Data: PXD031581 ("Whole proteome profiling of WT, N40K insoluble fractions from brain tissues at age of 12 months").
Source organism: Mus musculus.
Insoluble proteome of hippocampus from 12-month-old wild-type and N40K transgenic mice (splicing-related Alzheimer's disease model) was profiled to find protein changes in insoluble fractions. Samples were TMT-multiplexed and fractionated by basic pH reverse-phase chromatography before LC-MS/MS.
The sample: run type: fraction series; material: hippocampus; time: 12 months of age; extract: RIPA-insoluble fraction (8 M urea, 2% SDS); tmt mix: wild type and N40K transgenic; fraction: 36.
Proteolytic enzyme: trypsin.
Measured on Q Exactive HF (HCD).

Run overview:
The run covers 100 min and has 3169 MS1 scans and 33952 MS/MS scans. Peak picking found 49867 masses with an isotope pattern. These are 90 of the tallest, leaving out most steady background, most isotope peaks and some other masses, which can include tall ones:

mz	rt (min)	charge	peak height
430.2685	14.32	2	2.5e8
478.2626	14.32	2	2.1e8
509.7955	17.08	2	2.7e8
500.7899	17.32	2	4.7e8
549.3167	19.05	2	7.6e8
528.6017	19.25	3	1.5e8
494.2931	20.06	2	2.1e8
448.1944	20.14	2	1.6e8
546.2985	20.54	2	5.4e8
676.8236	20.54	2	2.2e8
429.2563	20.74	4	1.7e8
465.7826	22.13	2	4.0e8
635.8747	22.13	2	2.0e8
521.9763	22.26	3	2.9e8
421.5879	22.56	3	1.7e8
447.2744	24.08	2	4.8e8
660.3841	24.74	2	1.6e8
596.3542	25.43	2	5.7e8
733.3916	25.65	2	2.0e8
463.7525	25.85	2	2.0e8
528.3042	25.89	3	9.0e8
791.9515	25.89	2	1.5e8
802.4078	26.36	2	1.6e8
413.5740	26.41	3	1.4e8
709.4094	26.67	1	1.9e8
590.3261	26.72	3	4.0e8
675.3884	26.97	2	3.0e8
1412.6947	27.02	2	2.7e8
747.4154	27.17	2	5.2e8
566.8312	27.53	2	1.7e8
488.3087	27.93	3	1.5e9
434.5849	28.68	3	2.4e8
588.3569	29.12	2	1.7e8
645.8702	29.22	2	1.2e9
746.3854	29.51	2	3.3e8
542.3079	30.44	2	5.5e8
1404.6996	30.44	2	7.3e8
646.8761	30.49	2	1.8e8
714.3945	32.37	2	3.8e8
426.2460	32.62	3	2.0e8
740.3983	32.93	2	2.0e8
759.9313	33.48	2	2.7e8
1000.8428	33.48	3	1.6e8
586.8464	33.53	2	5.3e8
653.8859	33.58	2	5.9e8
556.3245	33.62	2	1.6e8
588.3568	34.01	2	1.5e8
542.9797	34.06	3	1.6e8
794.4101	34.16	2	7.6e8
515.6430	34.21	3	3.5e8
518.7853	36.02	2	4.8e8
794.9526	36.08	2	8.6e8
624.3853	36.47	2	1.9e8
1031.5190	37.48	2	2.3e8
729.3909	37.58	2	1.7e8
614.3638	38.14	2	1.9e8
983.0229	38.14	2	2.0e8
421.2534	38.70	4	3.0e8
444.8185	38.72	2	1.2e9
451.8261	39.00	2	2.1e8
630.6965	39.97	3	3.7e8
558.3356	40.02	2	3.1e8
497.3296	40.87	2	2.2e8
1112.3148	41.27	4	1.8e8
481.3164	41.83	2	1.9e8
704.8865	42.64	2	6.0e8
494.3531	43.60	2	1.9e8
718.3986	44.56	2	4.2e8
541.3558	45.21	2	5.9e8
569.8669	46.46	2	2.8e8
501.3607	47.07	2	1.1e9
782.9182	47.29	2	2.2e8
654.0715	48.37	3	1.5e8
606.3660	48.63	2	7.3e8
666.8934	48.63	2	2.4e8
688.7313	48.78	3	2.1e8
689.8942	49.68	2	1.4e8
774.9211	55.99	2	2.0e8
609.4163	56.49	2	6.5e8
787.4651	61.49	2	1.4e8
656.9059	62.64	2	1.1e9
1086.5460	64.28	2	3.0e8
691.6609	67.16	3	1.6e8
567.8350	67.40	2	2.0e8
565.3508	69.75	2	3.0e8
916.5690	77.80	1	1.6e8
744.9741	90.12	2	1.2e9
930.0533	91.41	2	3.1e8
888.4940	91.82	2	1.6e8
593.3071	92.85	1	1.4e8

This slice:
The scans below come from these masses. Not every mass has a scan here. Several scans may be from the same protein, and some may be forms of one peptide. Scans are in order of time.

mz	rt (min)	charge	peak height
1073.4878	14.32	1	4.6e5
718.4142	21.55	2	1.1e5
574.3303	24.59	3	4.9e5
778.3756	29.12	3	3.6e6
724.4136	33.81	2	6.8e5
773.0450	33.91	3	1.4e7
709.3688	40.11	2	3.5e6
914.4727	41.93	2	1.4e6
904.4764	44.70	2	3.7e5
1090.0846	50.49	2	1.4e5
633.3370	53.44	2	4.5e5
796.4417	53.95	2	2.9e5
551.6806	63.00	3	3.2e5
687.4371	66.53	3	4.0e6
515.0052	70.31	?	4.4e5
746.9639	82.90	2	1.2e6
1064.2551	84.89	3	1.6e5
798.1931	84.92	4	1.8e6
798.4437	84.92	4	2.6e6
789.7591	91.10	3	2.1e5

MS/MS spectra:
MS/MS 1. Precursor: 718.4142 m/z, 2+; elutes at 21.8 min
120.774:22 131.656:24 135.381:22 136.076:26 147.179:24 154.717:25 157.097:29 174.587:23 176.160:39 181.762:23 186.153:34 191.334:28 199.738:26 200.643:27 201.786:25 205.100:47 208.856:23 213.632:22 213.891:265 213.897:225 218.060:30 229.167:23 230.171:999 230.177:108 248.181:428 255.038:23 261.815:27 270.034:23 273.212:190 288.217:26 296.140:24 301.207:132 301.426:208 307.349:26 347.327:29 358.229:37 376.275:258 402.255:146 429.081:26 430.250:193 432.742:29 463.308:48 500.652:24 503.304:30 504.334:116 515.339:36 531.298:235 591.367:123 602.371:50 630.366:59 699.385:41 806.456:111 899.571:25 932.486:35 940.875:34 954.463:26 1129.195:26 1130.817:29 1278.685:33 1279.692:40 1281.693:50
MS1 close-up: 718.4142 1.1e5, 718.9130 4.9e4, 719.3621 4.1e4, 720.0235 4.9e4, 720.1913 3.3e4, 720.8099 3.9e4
Fragment annotation:
ion	m/z
y1	376.275
y2	504.334
y3	591.367
y5	806.456
b1	301.207
b2	430.250
b3	531.298
b4	630.366
b7	932.486
b5-H2O	699.385
a1	273.212
a2	402.255
a3	503.304
a4	602.371
tag ion	230.171
Best match: [+229.1629]-AETVSQSQK[+229.1629]
Conf.: firm

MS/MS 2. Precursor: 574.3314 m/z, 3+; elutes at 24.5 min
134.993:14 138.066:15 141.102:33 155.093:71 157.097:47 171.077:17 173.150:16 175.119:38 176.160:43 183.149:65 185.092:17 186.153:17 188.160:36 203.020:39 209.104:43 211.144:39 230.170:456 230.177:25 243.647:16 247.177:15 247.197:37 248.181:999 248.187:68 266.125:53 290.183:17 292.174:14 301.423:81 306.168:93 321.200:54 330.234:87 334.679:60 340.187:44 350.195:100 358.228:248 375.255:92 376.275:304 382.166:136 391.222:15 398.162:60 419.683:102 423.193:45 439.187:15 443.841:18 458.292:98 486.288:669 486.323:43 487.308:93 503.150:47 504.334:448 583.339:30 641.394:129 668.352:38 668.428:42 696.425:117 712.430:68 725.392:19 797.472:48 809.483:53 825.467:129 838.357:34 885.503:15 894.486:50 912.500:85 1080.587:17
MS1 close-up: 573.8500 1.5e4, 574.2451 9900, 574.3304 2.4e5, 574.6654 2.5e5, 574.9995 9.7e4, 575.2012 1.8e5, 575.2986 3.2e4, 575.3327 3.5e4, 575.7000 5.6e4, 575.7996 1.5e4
Fragment annotation:
ion	m/z
y1	376.275
y2	504.334
y3	641.394
y3++	321.200
y4	712.430
y5	809.483
b1	358.228
b2	486.288
b3	583.339
b4	696.425
b5	825.467
b6	912.500
b8	1080.587
y2-H2O	486.323
y2-NH3	487.308
b6-H2O	894.486
a1	330.234
a2	458.292
a4	668.428
a5	797.472
SP-CO internal	157.097
PL-CO internal	183.149
SP internal	185.092
AH internal	209.104
PL internal	211.144
HQ internal	266.125
PLE internal	340.187
tag ion	230.170
Best match: [+229.1629]-QQPLESPAHQK[+229.1629]
Conf.: firm

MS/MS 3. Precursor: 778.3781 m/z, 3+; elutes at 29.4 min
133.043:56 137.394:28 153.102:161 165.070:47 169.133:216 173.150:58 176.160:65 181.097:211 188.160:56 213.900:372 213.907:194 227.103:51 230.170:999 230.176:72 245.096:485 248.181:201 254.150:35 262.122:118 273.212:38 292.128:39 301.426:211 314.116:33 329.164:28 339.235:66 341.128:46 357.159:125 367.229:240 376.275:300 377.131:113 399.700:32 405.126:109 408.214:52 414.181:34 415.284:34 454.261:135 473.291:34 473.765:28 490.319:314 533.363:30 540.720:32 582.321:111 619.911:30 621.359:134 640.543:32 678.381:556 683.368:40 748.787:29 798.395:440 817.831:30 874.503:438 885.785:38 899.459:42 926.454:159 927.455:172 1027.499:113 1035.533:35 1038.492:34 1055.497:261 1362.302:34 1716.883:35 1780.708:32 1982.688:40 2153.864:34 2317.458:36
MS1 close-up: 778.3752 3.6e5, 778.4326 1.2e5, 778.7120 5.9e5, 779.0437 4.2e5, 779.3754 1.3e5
Fragment annotation:
ion	m/z
y1	376.275
y2	490.319
y3	621.359
y4	678.381
y6	874.503
b1	367.229
b2	454.261
b3	582.321
b4	683.368
b5	798.395
b5++	399.700
b6	926.454
b7	1055.497
y2-NH3	473.291
a1	339.235
a7	1027.499
PVG internal	254.150
C[+57.0215]PV internal	357.159
PM[+15.9949]C[+57.0215] internal	405.126
C[+57.0215]PVG internal	414.181
immonium C(cam)	133.043
tag ion	230.170
b6 13C	927.455
Best match: [+229.1629]-HSQTDQEPM[+15.9949]C[+57.0215]PVGMNK[+229.1629]
Conf.: firm

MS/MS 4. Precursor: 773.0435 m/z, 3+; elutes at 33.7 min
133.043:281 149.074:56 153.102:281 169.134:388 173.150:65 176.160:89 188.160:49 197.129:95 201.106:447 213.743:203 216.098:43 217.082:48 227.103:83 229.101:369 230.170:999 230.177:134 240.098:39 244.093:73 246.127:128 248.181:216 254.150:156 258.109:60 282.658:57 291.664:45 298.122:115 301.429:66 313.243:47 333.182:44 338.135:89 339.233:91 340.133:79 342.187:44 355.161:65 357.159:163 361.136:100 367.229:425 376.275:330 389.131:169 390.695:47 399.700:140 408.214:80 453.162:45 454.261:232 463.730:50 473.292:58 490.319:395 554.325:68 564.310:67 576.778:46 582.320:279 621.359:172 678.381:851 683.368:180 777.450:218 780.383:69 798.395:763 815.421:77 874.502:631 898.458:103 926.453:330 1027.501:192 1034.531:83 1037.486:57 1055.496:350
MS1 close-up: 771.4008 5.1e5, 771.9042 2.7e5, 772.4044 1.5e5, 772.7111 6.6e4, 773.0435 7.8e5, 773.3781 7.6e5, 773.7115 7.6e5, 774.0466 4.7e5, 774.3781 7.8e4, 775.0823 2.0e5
Relative to scan 3, the neutral mass is about 16.00 Da lighter. Shared peaks include that scan's b5++, b6, b7, y1, y2, y3, y4 and y6.
Fragment annotation:
ion	m/z
y1	376.275
y2	490.319
y3	621.359
y4	678.381
y5	777.450
y6	874.502
y7	1034.531
b1	367.229
b2	454.261
b3	582.320
b3++	291.664
b4	683.368
b4++	342.187
b5	798.395
b5++	399.700
b6	926.453
b6++	463.730
b7	1055.496
b8++	576.778
y2-NH3	473.292
b3-H2O	564.310
b3-H2O++	282.658
b4-H2O++	333.182
b5-H2O	780.383
b5-H2O++	390.695
b7-H2O	1037.486
a1	339.233
a3	554.325
a6	898.458
a7	1027.501
PV-CO internal	169.134
PV internal	197.129
PM-CO internal	201.106
SQ internal	216.098
TD internal	217.082
EP internal	227.103
PM internal	229.101
QE-H2O internal	240.098
DQ internal	244.093
PVG internal	254.150
QE internal	258.109
QEP internal	355.161
C[+57.0215]PV internal	357.159
PMC[+57.0215] internal	389.131
immonium C(cam)	133.043
tag ion	230.170
Best match: [+229.1629]-HSQTDQEPMC[+57.0215]PVGMNK[+229.1629]
Conf.: firm

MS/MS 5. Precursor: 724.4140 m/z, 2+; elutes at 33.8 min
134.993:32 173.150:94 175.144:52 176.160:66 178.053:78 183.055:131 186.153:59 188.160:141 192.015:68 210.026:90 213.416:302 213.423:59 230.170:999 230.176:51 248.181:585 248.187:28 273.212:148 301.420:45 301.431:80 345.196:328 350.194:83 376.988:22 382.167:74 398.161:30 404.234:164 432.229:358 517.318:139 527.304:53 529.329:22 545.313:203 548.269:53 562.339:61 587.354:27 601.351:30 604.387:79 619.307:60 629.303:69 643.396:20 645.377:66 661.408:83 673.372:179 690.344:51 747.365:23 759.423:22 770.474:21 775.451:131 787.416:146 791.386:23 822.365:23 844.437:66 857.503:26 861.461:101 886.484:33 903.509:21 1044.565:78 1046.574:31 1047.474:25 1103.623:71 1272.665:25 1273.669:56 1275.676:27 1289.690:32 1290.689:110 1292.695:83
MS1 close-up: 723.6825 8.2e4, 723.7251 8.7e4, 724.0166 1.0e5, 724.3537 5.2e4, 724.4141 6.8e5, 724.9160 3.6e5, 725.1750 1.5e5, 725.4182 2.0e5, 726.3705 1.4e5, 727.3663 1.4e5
Fragment annotation:
ion	m/z
y3	604.387
y4	661.408
y5	775.451
y6	903.509
y8	1103.623
b1	345.196
b2	432.229
b3	545.313
b4	673.372
b5	787.416
b6	844.437
b7++	601.351
y4-H2O	643.396
y6-NH3	886.484
b3-H2O	527.304
a2	404.234
a3	517.318
a4	645.377
a5	759.423
NGK[+229.1629] internal	529.329
tag ion	230.170
Best match: [+229.1629]-DSLQNGK[+229.1629]LD
Conf.: firm

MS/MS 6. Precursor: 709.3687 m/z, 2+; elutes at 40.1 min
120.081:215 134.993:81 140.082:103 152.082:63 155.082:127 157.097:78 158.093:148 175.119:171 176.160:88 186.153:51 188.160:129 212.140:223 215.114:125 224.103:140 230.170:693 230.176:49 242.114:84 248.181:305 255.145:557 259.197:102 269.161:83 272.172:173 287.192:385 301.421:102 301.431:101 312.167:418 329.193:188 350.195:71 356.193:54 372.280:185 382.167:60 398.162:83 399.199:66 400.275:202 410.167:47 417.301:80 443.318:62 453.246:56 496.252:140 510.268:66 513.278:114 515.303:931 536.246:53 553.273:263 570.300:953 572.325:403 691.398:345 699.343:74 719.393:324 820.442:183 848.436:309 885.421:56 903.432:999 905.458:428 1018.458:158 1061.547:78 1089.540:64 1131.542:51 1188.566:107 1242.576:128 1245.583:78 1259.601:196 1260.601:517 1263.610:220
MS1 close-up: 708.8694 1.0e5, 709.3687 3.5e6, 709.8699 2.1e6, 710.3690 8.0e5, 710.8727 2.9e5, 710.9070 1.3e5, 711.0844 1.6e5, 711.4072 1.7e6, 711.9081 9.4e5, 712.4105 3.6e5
Fragment annotation:
ion	m/z
y1	175.119
y2	272.172
y3	329.193
y5	513.278
y6	570.300
y7	699.343
y9	903.432
y10	1018.458
y11	1131.542
b1	287.192
b2	400.275
b3	515.303
b4	572.325
b5	719.393
b6	848.436
b7	905.458
b9	1089.540
y1-NH3	158.093
y2-NH3	255.145
y3-NH3	312.167
y4-NH3	399.199
y5-NH3	496.252
y6-NH3	553.273
y9-H2O	885.421
a1	259.197
a2	372.280
a5	691.398
a6	820.442
a9	1061.547
GP internal	155.082
GPS-H2O internal	224.103
GPS internal	242.114
immonium F	120.081
tag ion	230.170
Best match: [+229.1629]-GLDGFQ[+0.9840]GPSGPR
Conf.: firm

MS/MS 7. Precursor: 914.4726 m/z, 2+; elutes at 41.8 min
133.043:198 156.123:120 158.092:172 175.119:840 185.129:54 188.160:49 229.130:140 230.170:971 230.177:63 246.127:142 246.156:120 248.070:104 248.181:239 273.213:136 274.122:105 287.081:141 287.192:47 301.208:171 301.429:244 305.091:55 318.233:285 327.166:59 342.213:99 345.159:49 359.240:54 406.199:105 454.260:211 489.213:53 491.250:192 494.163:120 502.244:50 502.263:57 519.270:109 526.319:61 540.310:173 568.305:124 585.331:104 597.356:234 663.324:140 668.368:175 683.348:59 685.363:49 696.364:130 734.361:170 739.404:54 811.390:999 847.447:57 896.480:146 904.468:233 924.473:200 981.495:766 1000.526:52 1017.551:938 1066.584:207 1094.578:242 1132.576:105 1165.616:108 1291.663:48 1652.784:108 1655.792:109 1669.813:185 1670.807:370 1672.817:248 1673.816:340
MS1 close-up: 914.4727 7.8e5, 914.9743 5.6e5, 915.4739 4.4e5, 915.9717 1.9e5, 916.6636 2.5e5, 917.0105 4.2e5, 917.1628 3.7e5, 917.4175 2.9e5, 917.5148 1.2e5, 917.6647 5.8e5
Fragment annotation:
ion	m/z
y1	175.119
y2	246.156
y3	359.240
y4	519.270
y6	663.324
y7	734.361
y8	847.447
y9	904.468
y10	1017.551
y11	1132.576
b1	301.208
b2	454.260
b3	568.305
b4	696.364
b5	811.390
b6	924.473
b7	981.495
b7++	491.250
b8	1094.578
b9	1165.616
y1-NH3	158.092
y2-NH3	229.130
y3-NH3	342.213
y4-NH3	502.244
y10-NH3	1000.526
b11-H2O	1291.663
a1	273.213
a3	540.310
a4	668.368
a6	896.480
a8	1066.584
LA internal	185.129
C[+57.0215]L-CO internal	246.127
SC[+57.0215] internal	248.070
C[+57.0215]L internal	274.122
GSC[+57.0215]-H2O internal	287.081
GSC[+57.0215] internal	305.091
C[+57.0215]LA internal	345.159
immonium C(cam)	133.043
tag ion	230.170
Best match: [+229.1629]-AH[+15.9949]NQDLGLAGSC[+57.0215]LAR
Conf.: good

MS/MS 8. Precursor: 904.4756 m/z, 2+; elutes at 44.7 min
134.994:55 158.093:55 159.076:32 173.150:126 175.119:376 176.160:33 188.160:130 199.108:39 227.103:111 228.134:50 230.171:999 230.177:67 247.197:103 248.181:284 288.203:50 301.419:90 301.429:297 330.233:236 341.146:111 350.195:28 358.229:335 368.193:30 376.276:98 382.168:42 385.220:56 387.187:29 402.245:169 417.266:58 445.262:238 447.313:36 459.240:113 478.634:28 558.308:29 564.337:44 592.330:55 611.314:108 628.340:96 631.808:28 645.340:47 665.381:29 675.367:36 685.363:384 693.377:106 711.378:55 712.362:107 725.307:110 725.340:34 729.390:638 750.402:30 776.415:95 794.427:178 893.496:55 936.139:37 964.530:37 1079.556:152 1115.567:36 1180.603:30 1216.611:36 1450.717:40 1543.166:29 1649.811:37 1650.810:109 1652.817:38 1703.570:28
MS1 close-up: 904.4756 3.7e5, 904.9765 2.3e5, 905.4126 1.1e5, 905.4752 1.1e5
Fragment annotation:
ion	m/z
y1	175.119
y2	288.203
y3	402.245
y5	628.340
y6	729.390
y10	1115.567
y11	1216.611
y13	1450.717
b1	358.229
b2	445.262
b3	592.330
b4	693.377
b5	794.427
b6	893.496
b7	964.530
b8	1079.556
b9	1180.603
y1-NH3	158.093
y3-NH3	385.220
y5-NH3	611.314
y6-H2O	711.378
y6-NH3	712.362
b4-H2O	675.367
b5-H2O	776.415
a1	330.233
a2	417.266
a3	564.337
a4	665.381
TP internal	199.108
PE internal	227.103
NL internal	228.134
PEN internal	341.146
TVAD internal	387.187
tag ion	230.171
Best match: [+229.1629]-QSFTTVADTPENLR
Conf.: firm

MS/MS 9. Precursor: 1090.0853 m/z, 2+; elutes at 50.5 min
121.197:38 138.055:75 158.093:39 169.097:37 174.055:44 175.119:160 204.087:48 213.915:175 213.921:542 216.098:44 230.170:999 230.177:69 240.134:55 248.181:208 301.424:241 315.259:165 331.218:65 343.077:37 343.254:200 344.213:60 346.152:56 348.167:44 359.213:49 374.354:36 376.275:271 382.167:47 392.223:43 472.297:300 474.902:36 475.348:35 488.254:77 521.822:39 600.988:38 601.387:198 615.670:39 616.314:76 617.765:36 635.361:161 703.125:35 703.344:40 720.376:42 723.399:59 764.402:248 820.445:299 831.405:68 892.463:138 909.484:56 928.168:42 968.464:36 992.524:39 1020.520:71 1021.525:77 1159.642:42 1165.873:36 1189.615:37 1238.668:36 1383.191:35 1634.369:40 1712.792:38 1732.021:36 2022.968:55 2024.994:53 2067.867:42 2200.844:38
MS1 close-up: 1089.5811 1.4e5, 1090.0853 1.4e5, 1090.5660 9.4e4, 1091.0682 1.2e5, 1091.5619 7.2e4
Fragment annotation:
ion	m/z
y1	376.275
y5	820.445
b1	343.254
b2	472.297
b3	635.361
b4	764.402
b5	892.463
b6	1020.520
a1	315.259
a6	992.524
PAA internal	240.134
tag ion	230.170
b6 13C	1021.525
Best match: [+229.1629]-IEYEQQPAAVPSMEK[+229.1629] at M+1
Conf.: firm

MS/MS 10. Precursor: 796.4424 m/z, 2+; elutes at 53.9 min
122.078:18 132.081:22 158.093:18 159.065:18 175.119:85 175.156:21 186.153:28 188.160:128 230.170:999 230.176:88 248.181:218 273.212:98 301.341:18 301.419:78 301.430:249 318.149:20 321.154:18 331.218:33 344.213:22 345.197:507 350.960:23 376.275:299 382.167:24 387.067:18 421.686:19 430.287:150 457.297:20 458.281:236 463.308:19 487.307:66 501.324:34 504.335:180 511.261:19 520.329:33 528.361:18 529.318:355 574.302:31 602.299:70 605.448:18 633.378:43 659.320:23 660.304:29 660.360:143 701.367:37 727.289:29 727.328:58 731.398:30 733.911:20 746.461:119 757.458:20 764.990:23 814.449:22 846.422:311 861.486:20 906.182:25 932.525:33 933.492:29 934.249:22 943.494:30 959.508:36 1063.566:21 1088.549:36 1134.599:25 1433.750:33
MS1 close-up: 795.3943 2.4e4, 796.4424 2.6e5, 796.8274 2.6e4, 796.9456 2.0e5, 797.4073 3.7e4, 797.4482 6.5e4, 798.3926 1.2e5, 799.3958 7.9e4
Fragment annotation:
ion	m/z
y1	376.275
y2	504.335
y3	633.378
y4	746.461
y5	861.486
y6	932.525
y7	1063.566
y8	1134.599
b1	345.197
b2	458.281
b3	529.318
b4	660.360
b5	731.398
b6	846.422
b7	959.508
b8	1088.549
y2-NH3	487.307
a2	430.287
a3	501.324
tag ion	230.170
Best match: [+229.1629]-DLAMADLEQK[+229.1629]
Conf.: firm

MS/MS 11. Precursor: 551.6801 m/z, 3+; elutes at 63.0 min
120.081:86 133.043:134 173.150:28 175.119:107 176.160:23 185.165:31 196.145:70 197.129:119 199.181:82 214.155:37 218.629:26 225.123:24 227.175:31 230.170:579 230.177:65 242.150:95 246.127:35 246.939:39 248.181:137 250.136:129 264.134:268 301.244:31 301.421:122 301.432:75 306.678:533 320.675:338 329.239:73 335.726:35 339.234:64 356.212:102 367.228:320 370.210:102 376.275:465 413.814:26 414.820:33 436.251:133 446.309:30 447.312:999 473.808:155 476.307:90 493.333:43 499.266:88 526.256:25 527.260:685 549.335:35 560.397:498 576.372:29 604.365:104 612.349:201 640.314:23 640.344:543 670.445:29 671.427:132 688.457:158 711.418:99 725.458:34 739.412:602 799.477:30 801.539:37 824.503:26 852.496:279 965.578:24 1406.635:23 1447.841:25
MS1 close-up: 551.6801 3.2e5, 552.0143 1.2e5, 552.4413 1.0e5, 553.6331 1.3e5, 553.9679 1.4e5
Fragment annotation:
ion	m/z
y1	376.275
y2	447.312
y3	560.397
y4	688.457
y5	801.539
b1	367.228
b2	527.260
b2++	264.134
b3	640.344
b3++	320.675
b4	739.412
b4++	370.210
b5	852.496
b6	965.578
y4-H2O	670.445
y4-NH3	671.427
a1	339.234
a2	499.266
a3	612.349
a4	711.418
a5	824.503
LL-CO internal	199.181
LQ-CO internal	214.155
LL internal	227.175
LQ internal	242.150
immonium C(cam)	133.043
tag ion	230.170
Best match: [+229.1629]-HC[+57.0215]IVLLQIAK[+229.1629]
Conf.: firm

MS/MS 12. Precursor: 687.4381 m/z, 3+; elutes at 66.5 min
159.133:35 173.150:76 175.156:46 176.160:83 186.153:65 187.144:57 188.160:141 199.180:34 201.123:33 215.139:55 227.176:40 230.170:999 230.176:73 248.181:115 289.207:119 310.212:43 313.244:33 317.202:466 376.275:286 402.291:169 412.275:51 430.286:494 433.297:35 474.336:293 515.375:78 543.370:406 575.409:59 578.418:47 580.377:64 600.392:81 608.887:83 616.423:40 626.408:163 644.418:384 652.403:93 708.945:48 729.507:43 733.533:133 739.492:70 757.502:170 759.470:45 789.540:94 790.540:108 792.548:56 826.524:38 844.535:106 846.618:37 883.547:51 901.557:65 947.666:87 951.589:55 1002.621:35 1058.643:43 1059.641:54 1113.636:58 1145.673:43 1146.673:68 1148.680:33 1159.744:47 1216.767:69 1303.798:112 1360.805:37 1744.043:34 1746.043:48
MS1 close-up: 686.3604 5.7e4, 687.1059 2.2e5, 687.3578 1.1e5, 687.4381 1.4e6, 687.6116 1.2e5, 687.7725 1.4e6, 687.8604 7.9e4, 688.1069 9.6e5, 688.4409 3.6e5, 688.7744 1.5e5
Fragment annotation:
ion	m/z
y1	376.275
y2	733.533
y3	846.618
y4	947.666
y4++	474.336
y6	1159.744
y6++	580.377
y7	1216.767
y7++	608.887
y8	1303.798
y8++	652.403
y9++	708.945
y10++	759.470
b1	317.202
b2	430.286
b3	543.370
b4	644.418
b5	757.502
b6	844.535
b7	901.557
b9	1113.636
b2-H2O	412.275
b4-H2O	626.408
b5-H2O	739.492
b6-H2O	826.524
b7-H2O	883.547
a1	289.207
a2	402.291
a3	515.375
a4	616.423
a5	729.507
LT-CO internal	187.144
LL-CO internal	199.180
LS internal	201.123
LT internal	215.139
LL internal	227.176
tag ion	230.170
Best match: [+229.1629]-SLLTLSGPDTLK[+229.1629]K[+229.1629]
Conf.: firm

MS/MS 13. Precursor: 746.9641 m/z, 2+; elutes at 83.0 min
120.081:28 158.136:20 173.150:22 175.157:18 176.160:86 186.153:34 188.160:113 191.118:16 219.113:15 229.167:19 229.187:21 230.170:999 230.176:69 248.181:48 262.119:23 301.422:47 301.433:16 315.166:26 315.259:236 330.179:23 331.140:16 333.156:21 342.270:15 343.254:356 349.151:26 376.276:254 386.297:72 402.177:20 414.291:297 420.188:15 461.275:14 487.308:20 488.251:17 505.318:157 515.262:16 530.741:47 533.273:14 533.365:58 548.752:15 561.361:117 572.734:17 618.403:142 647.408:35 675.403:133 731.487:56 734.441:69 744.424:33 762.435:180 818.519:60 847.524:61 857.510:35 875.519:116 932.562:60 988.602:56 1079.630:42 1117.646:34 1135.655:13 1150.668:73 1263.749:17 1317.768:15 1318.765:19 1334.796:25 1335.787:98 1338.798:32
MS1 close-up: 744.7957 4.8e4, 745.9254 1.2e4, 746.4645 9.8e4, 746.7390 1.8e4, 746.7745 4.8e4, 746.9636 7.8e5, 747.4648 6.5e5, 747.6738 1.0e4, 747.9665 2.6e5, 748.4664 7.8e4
Fragment annotation:
ion	m/z
y1	376.276
y2	505.318
y3	618.403
y4	731.487
y5	818.519
y6	932.562
y7	1079.630
y8	1150.668
b1	343.254
b2	414.291
b3	561.361
b4	675.403
b5	762.435
b6	875.519
b7	988.602
b8	1117.646
y2-H2O	487.308
b5-H2O	744.424
b6-H2O	857.510
a1	315.259
a2	386.297
a3	533.365
a4	647.408
a5	734.441
a6	847.524
AF-CO internal	191.118
AF internal	219.113
FN internal	262.119
NSL internal	315.166
FNS-H2O internal	331.140
AFN internal	333.156
FNS internal	349.151
AFNS internal	420.188
immonium F	120.081
tag ion	230.170
Best match: [+229.1629]-LAFNSLLEK[+229.1629]
Conf.: firm

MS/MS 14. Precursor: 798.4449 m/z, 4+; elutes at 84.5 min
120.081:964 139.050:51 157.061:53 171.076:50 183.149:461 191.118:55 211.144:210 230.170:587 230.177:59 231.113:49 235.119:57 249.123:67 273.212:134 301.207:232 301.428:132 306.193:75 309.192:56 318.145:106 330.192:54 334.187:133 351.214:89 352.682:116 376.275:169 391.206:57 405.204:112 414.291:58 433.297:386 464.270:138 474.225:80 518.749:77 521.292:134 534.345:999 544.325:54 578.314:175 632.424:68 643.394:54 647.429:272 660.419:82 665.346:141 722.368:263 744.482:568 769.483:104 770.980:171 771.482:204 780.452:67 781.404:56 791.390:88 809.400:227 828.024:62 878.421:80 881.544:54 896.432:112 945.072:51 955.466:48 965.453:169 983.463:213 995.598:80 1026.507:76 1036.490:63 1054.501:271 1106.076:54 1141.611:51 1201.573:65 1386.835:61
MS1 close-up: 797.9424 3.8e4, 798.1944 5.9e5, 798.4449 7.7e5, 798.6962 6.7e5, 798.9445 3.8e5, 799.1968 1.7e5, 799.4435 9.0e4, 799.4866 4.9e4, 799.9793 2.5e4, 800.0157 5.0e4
Fragment annotation:
ion	m/z
y1	376.275
y2	433.297
y3	534.345
y4	647.429
y5	744.482
y6	881.544
y12++	770.980
b1	301.207
b2	464.270
b3	521.292
b4	578.314
b5	665.346
b6	722.368
b7	809.400
b8	896.432
b9	983.463
b10	1054.501
b11	1201.573
b7-H2O	791.390
b8-H2O	878.421
b9-H2O	965.453
b10-H2O	1036.490
a1	273.212
a7	781.404
a9	955.466
a10	1026.507
LP-CO internal	183.149
LP internal	211.144
FT-H2O internal	231.113
HP internal	235.119
FT internal	249.123
VHP internal	334.187
PPR internal	351.214
PLVHP internal	544.325
PPRPLV internal	660.419
immonium F	120.081
tag ion	230.170
y12++ 13C	771.482
Best match: [+229.1629]-AYGGSGSSSAFTSFLPPRPLVHPLTGK[+229.1629] at M+1
Conf.: good

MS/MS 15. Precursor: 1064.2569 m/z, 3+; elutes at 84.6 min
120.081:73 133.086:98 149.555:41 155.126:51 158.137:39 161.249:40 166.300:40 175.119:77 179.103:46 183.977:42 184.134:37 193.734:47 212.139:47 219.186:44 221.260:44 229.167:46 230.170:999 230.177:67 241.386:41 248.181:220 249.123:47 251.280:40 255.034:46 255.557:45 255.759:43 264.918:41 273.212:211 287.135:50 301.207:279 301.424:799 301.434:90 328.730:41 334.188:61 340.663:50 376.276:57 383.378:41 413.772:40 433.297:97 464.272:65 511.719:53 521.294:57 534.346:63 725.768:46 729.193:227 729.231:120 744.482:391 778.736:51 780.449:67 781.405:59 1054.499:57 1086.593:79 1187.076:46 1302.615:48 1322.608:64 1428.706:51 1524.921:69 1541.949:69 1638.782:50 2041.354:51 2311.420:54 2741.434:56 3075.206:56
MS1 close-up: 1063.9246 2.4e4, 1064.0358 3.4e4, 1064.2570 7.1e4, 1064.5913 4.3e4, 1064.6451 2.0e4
Fragment annotation:
ion	m/z
y1	376.276
y2	433.297
y3	534.346
y5	744.482
b1	301.207
b2	464.272
b3	521.294
b10	1054.499
b12	1302.615
a1	273.212
VHP internal	334.188
immonium F	120.081
tag ion	230.170
Best match: [+229.1629]-AYGGSGSSSAFTSFLPPRPLVHPLTGK[+229.1629] at M+1
Conf.: good

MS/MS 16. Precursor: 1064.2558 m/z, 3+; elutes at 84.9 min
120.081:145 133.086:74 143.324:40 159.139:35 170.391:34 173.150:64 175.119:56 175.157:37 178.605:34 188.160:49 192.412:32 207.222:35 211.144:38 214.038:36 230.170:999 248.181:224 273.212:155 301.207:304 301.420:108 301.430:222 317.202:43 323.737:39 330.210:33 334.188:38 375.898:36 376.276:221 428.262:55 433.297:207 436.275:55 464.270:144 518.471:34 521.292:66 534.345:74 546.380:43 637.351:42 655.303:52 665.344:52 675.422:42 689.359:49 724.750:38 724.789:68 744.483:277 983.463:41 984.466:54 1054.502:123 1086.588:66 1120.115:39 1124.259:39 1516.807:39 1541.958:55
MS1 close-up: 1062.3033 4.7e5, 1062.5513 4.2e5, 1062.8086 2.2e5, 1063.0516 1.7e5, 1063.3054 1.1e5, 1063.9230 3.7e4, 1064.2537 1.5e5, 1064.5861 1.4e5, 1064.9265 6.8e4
Fragment annotation:
ion	m/z
y1	376.276
y2	433.297
y3	534.345
y5	744.483
b1	301.207
b2	464.270
b3	521.292
b5	665.344
b9	983.463
b10	1054.502
a1	273.212
a2	436.275
a5	637.351
VHP internal	334.188
immonium F	120.081
tag ion	230.170
b9 13C	984.466
Best match: [+229.1629]-AYGGSGSSSAFTSFLPPRPLVHPLTGK[+229.1629] at M+1
Conf.: good

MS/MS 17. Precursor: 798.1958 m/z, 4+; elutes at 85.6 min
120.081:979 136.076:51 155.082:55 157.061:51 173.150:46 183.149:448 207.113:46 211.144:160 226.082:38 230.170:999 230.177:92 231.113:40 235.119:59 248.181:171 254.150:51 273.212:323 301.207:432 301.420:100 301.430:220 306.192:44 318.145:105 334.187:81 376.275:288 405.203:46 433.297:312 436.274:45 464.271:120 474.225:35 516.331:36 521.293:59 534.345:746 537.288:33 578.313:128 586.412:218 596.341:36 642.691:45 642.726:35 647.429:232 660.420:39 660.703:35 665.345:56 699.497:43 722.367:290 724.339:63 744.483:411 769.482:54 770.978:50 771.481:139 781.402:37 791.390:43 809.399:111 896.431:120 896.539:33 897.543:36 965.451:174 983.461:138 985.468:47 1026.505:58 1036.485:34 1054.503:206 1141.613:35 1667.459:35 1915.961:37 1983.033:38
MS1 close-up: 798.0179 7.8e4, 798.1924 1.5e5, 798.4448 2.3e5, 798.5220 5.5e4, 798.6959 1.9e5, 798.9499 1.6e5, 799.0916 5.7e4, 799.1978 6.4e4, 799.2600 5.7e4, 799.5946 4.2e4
Fragment annotation:
ion	m/z
y1	376.275
y2	433.297
y3	534.345
y4	647.429
y5	744.483
y12++	770.978
b1	301.207
b2	464.271
b3	521.293
b4	578.313
b5	665.345
b6	722.367
b7	809.399
b8	896.431
b9	983.461
b10	1054.503
y3-H2O	516.331
b7-H2O	791.390
b9-H2O	965.451
b10-H2O	1036.485
a1	273.212
a2	436.274
a7	781.402
a10	1026.505
LP-CO internal	183.149
LP internal	211.144
HP internal	235.119
VHP internal	334.187
PPRPLV internal	660.420
immonium F	120.081
immonium Y	136.076
tag ion	230.170
Best match: [+229.1629]-AYGGSGSSSAFTSFLPPRPLVHPLTGK[+229.1629]
Conf.: firm

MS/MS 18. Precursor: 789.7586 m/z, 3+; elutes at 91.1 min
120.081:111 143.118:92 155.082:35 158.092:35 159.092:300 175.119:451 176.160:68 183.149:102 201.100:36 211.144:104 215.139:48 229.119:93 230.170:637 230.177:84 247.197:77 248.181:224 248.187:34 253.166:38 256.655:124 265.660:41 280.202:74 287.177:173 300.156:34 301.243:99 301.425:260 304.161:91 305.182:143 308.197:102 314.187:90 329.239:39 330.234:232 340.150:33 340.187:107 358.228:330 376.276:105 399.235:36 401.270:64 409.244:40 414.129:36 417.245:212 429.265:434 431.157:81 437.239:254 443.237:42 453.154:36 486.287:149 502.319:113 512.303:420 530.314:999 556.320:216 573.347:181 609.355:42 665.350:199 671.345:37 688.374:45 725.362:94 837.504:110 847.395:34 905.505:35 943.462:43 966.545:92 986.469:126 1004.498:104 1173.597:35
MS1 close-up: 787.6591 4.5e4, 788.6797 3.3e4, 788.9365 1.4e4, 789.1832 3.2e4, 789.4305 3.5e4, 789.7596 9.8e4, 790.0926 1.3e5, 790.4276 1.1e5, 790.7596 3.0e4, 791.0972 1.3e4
Fragment annotation:
ion	m/z
y1	175.119
y2	304.161
y4	573.347
y4++	287.177
y5	688.374
y9	1173.597
b1	358.228
b2	429.265
b3	530.314
b6	837.504
b7	966.545
y1-NH3	158.092
y3-NH3	443.237
y4-NH3	556.320
y5-NH3	671.345
y7-NH3	986.469
b3-H2O	512.303
b4-H2O	609.355
a1	330.234
a2	401.270
a3	502.319
PI-CO internal	183.149
PI internal	211.144
LD internal	229.119
LDA internal	300.156
PPI internal	308.197
PIE internal	340.187
IRE internal	399.235
TPPI internal	409.244
WED internal	431.157
PPIE internal	437.239
PPIELD internal	665.350
immonium W	159.092
tag ion	230.170
Best match: [+229.1629]-QATPPIELDAVWEDIRER
Conf.: firm

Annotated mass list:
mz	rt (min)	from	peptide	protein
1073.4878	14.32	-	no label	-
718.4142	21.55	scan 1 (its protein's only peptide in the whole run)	[+229.1629]-AETVSQSQK[+229.1629]	Scaf11 (rests on one peptide)
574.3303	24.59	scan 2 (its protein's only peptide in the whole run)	[+229.1629]-QQPLESPAHQK[+229.1629]	Camsap1 (rests on one peptide)
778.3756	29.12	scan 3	[+229.1629]-HSQTDQEPM[+15.9949]C[+57.0215]PVGMNK[+229.1629]	Col4a2
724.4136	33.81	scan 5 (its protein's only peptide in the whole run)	[+229.1629]-DSLQNGK[+229.1629]LD	Tlcd4 (rests on one peptide)
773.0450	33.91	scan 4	[+229.1629]-HSQTDQEPMC[+57.0215]PVGMNK[+229.1629]	Col4a2
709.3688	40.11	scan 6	[+229.1629]-GLDGFQ[+0.9840]GPSGPR	Col4a2
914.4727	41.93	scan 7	[+229.1629]-AH[+15.9949]NQDLGLAGSC[+57.0215]LAR	Col4a2
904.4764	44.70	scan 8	[+229.1629]-QSFTTVADTPENLR	Nebl
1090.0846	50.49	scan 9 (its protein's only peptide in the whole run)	[+229.1629]-IEYEQQPAAVPSMEK[+229.1629] at M+1	Shank1 (rests on one peptide)
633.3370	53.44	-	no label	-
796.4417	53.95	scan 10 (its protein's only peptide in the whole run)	[+229.1629]-DLAMADLEQK[+229.1629]	Traf2 (rests on one peptide)
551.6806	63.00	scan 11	[+229.1629]-HC[+57.0215]IVLLQIAK[+229.1629]	Osbpl9
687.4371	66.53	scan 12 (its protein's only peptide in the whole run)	[+229.1629]-SLLTLSGPDTLK[+229.1629]K[+229.1629]	Frmpd4 (rests on one peptide)
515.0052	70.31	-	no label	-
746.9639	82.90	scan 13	[+229.1629]-LAFNSLLEK[+229.1629]	Prpf40a
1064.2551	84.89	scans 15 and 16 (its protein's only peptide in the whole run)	[+229.1629]-AYGGSGSSSAFTSFLPPRPLVHPLTGK[+229.1629] at M+1	Shank1 (rests on one peptide)
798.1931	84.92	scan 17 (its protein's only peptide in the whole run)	[+229.1629]-AYGGSGSSSAFTSFLPPRPLVHPLTGK[+229.1629]	Shank1 (rests on one peptide)
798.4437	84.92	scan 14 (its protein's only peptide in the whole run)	[+229.1629]-AYGGSGSSSAFTSFLPPRPLVHPLTGK[+229.1629] at M+1	Shank1 (rests on one peptide)
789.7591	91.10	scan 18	[+229.1629]-QATPPIELDAVWEDIRER	Prpf40a

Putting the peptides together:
- Scans 3, 4, 6 and 7: 3 peptides of Collagen alpha-2(IV) chain (Col4a2, P08122). These scans cover residues 321-332, 1490-1505 and 1521-1535 of its 1707 residues.
- Scans 9, 14, 15, 16 and 17: 2 peptides of SH3 and multiple ankyrin repeat domains protein 1 (Shank1, D3YZU1). These scans cover residues 804-818 and 1323-1349 of its 2167 residues.
- Scans 13 and 18: 2 peptides of Pre-mRNA-processing factor 40 homolog A (Prpf40a, Q9R1C7). These scans cover residues 715-723 and 752-769 of its 953 residues.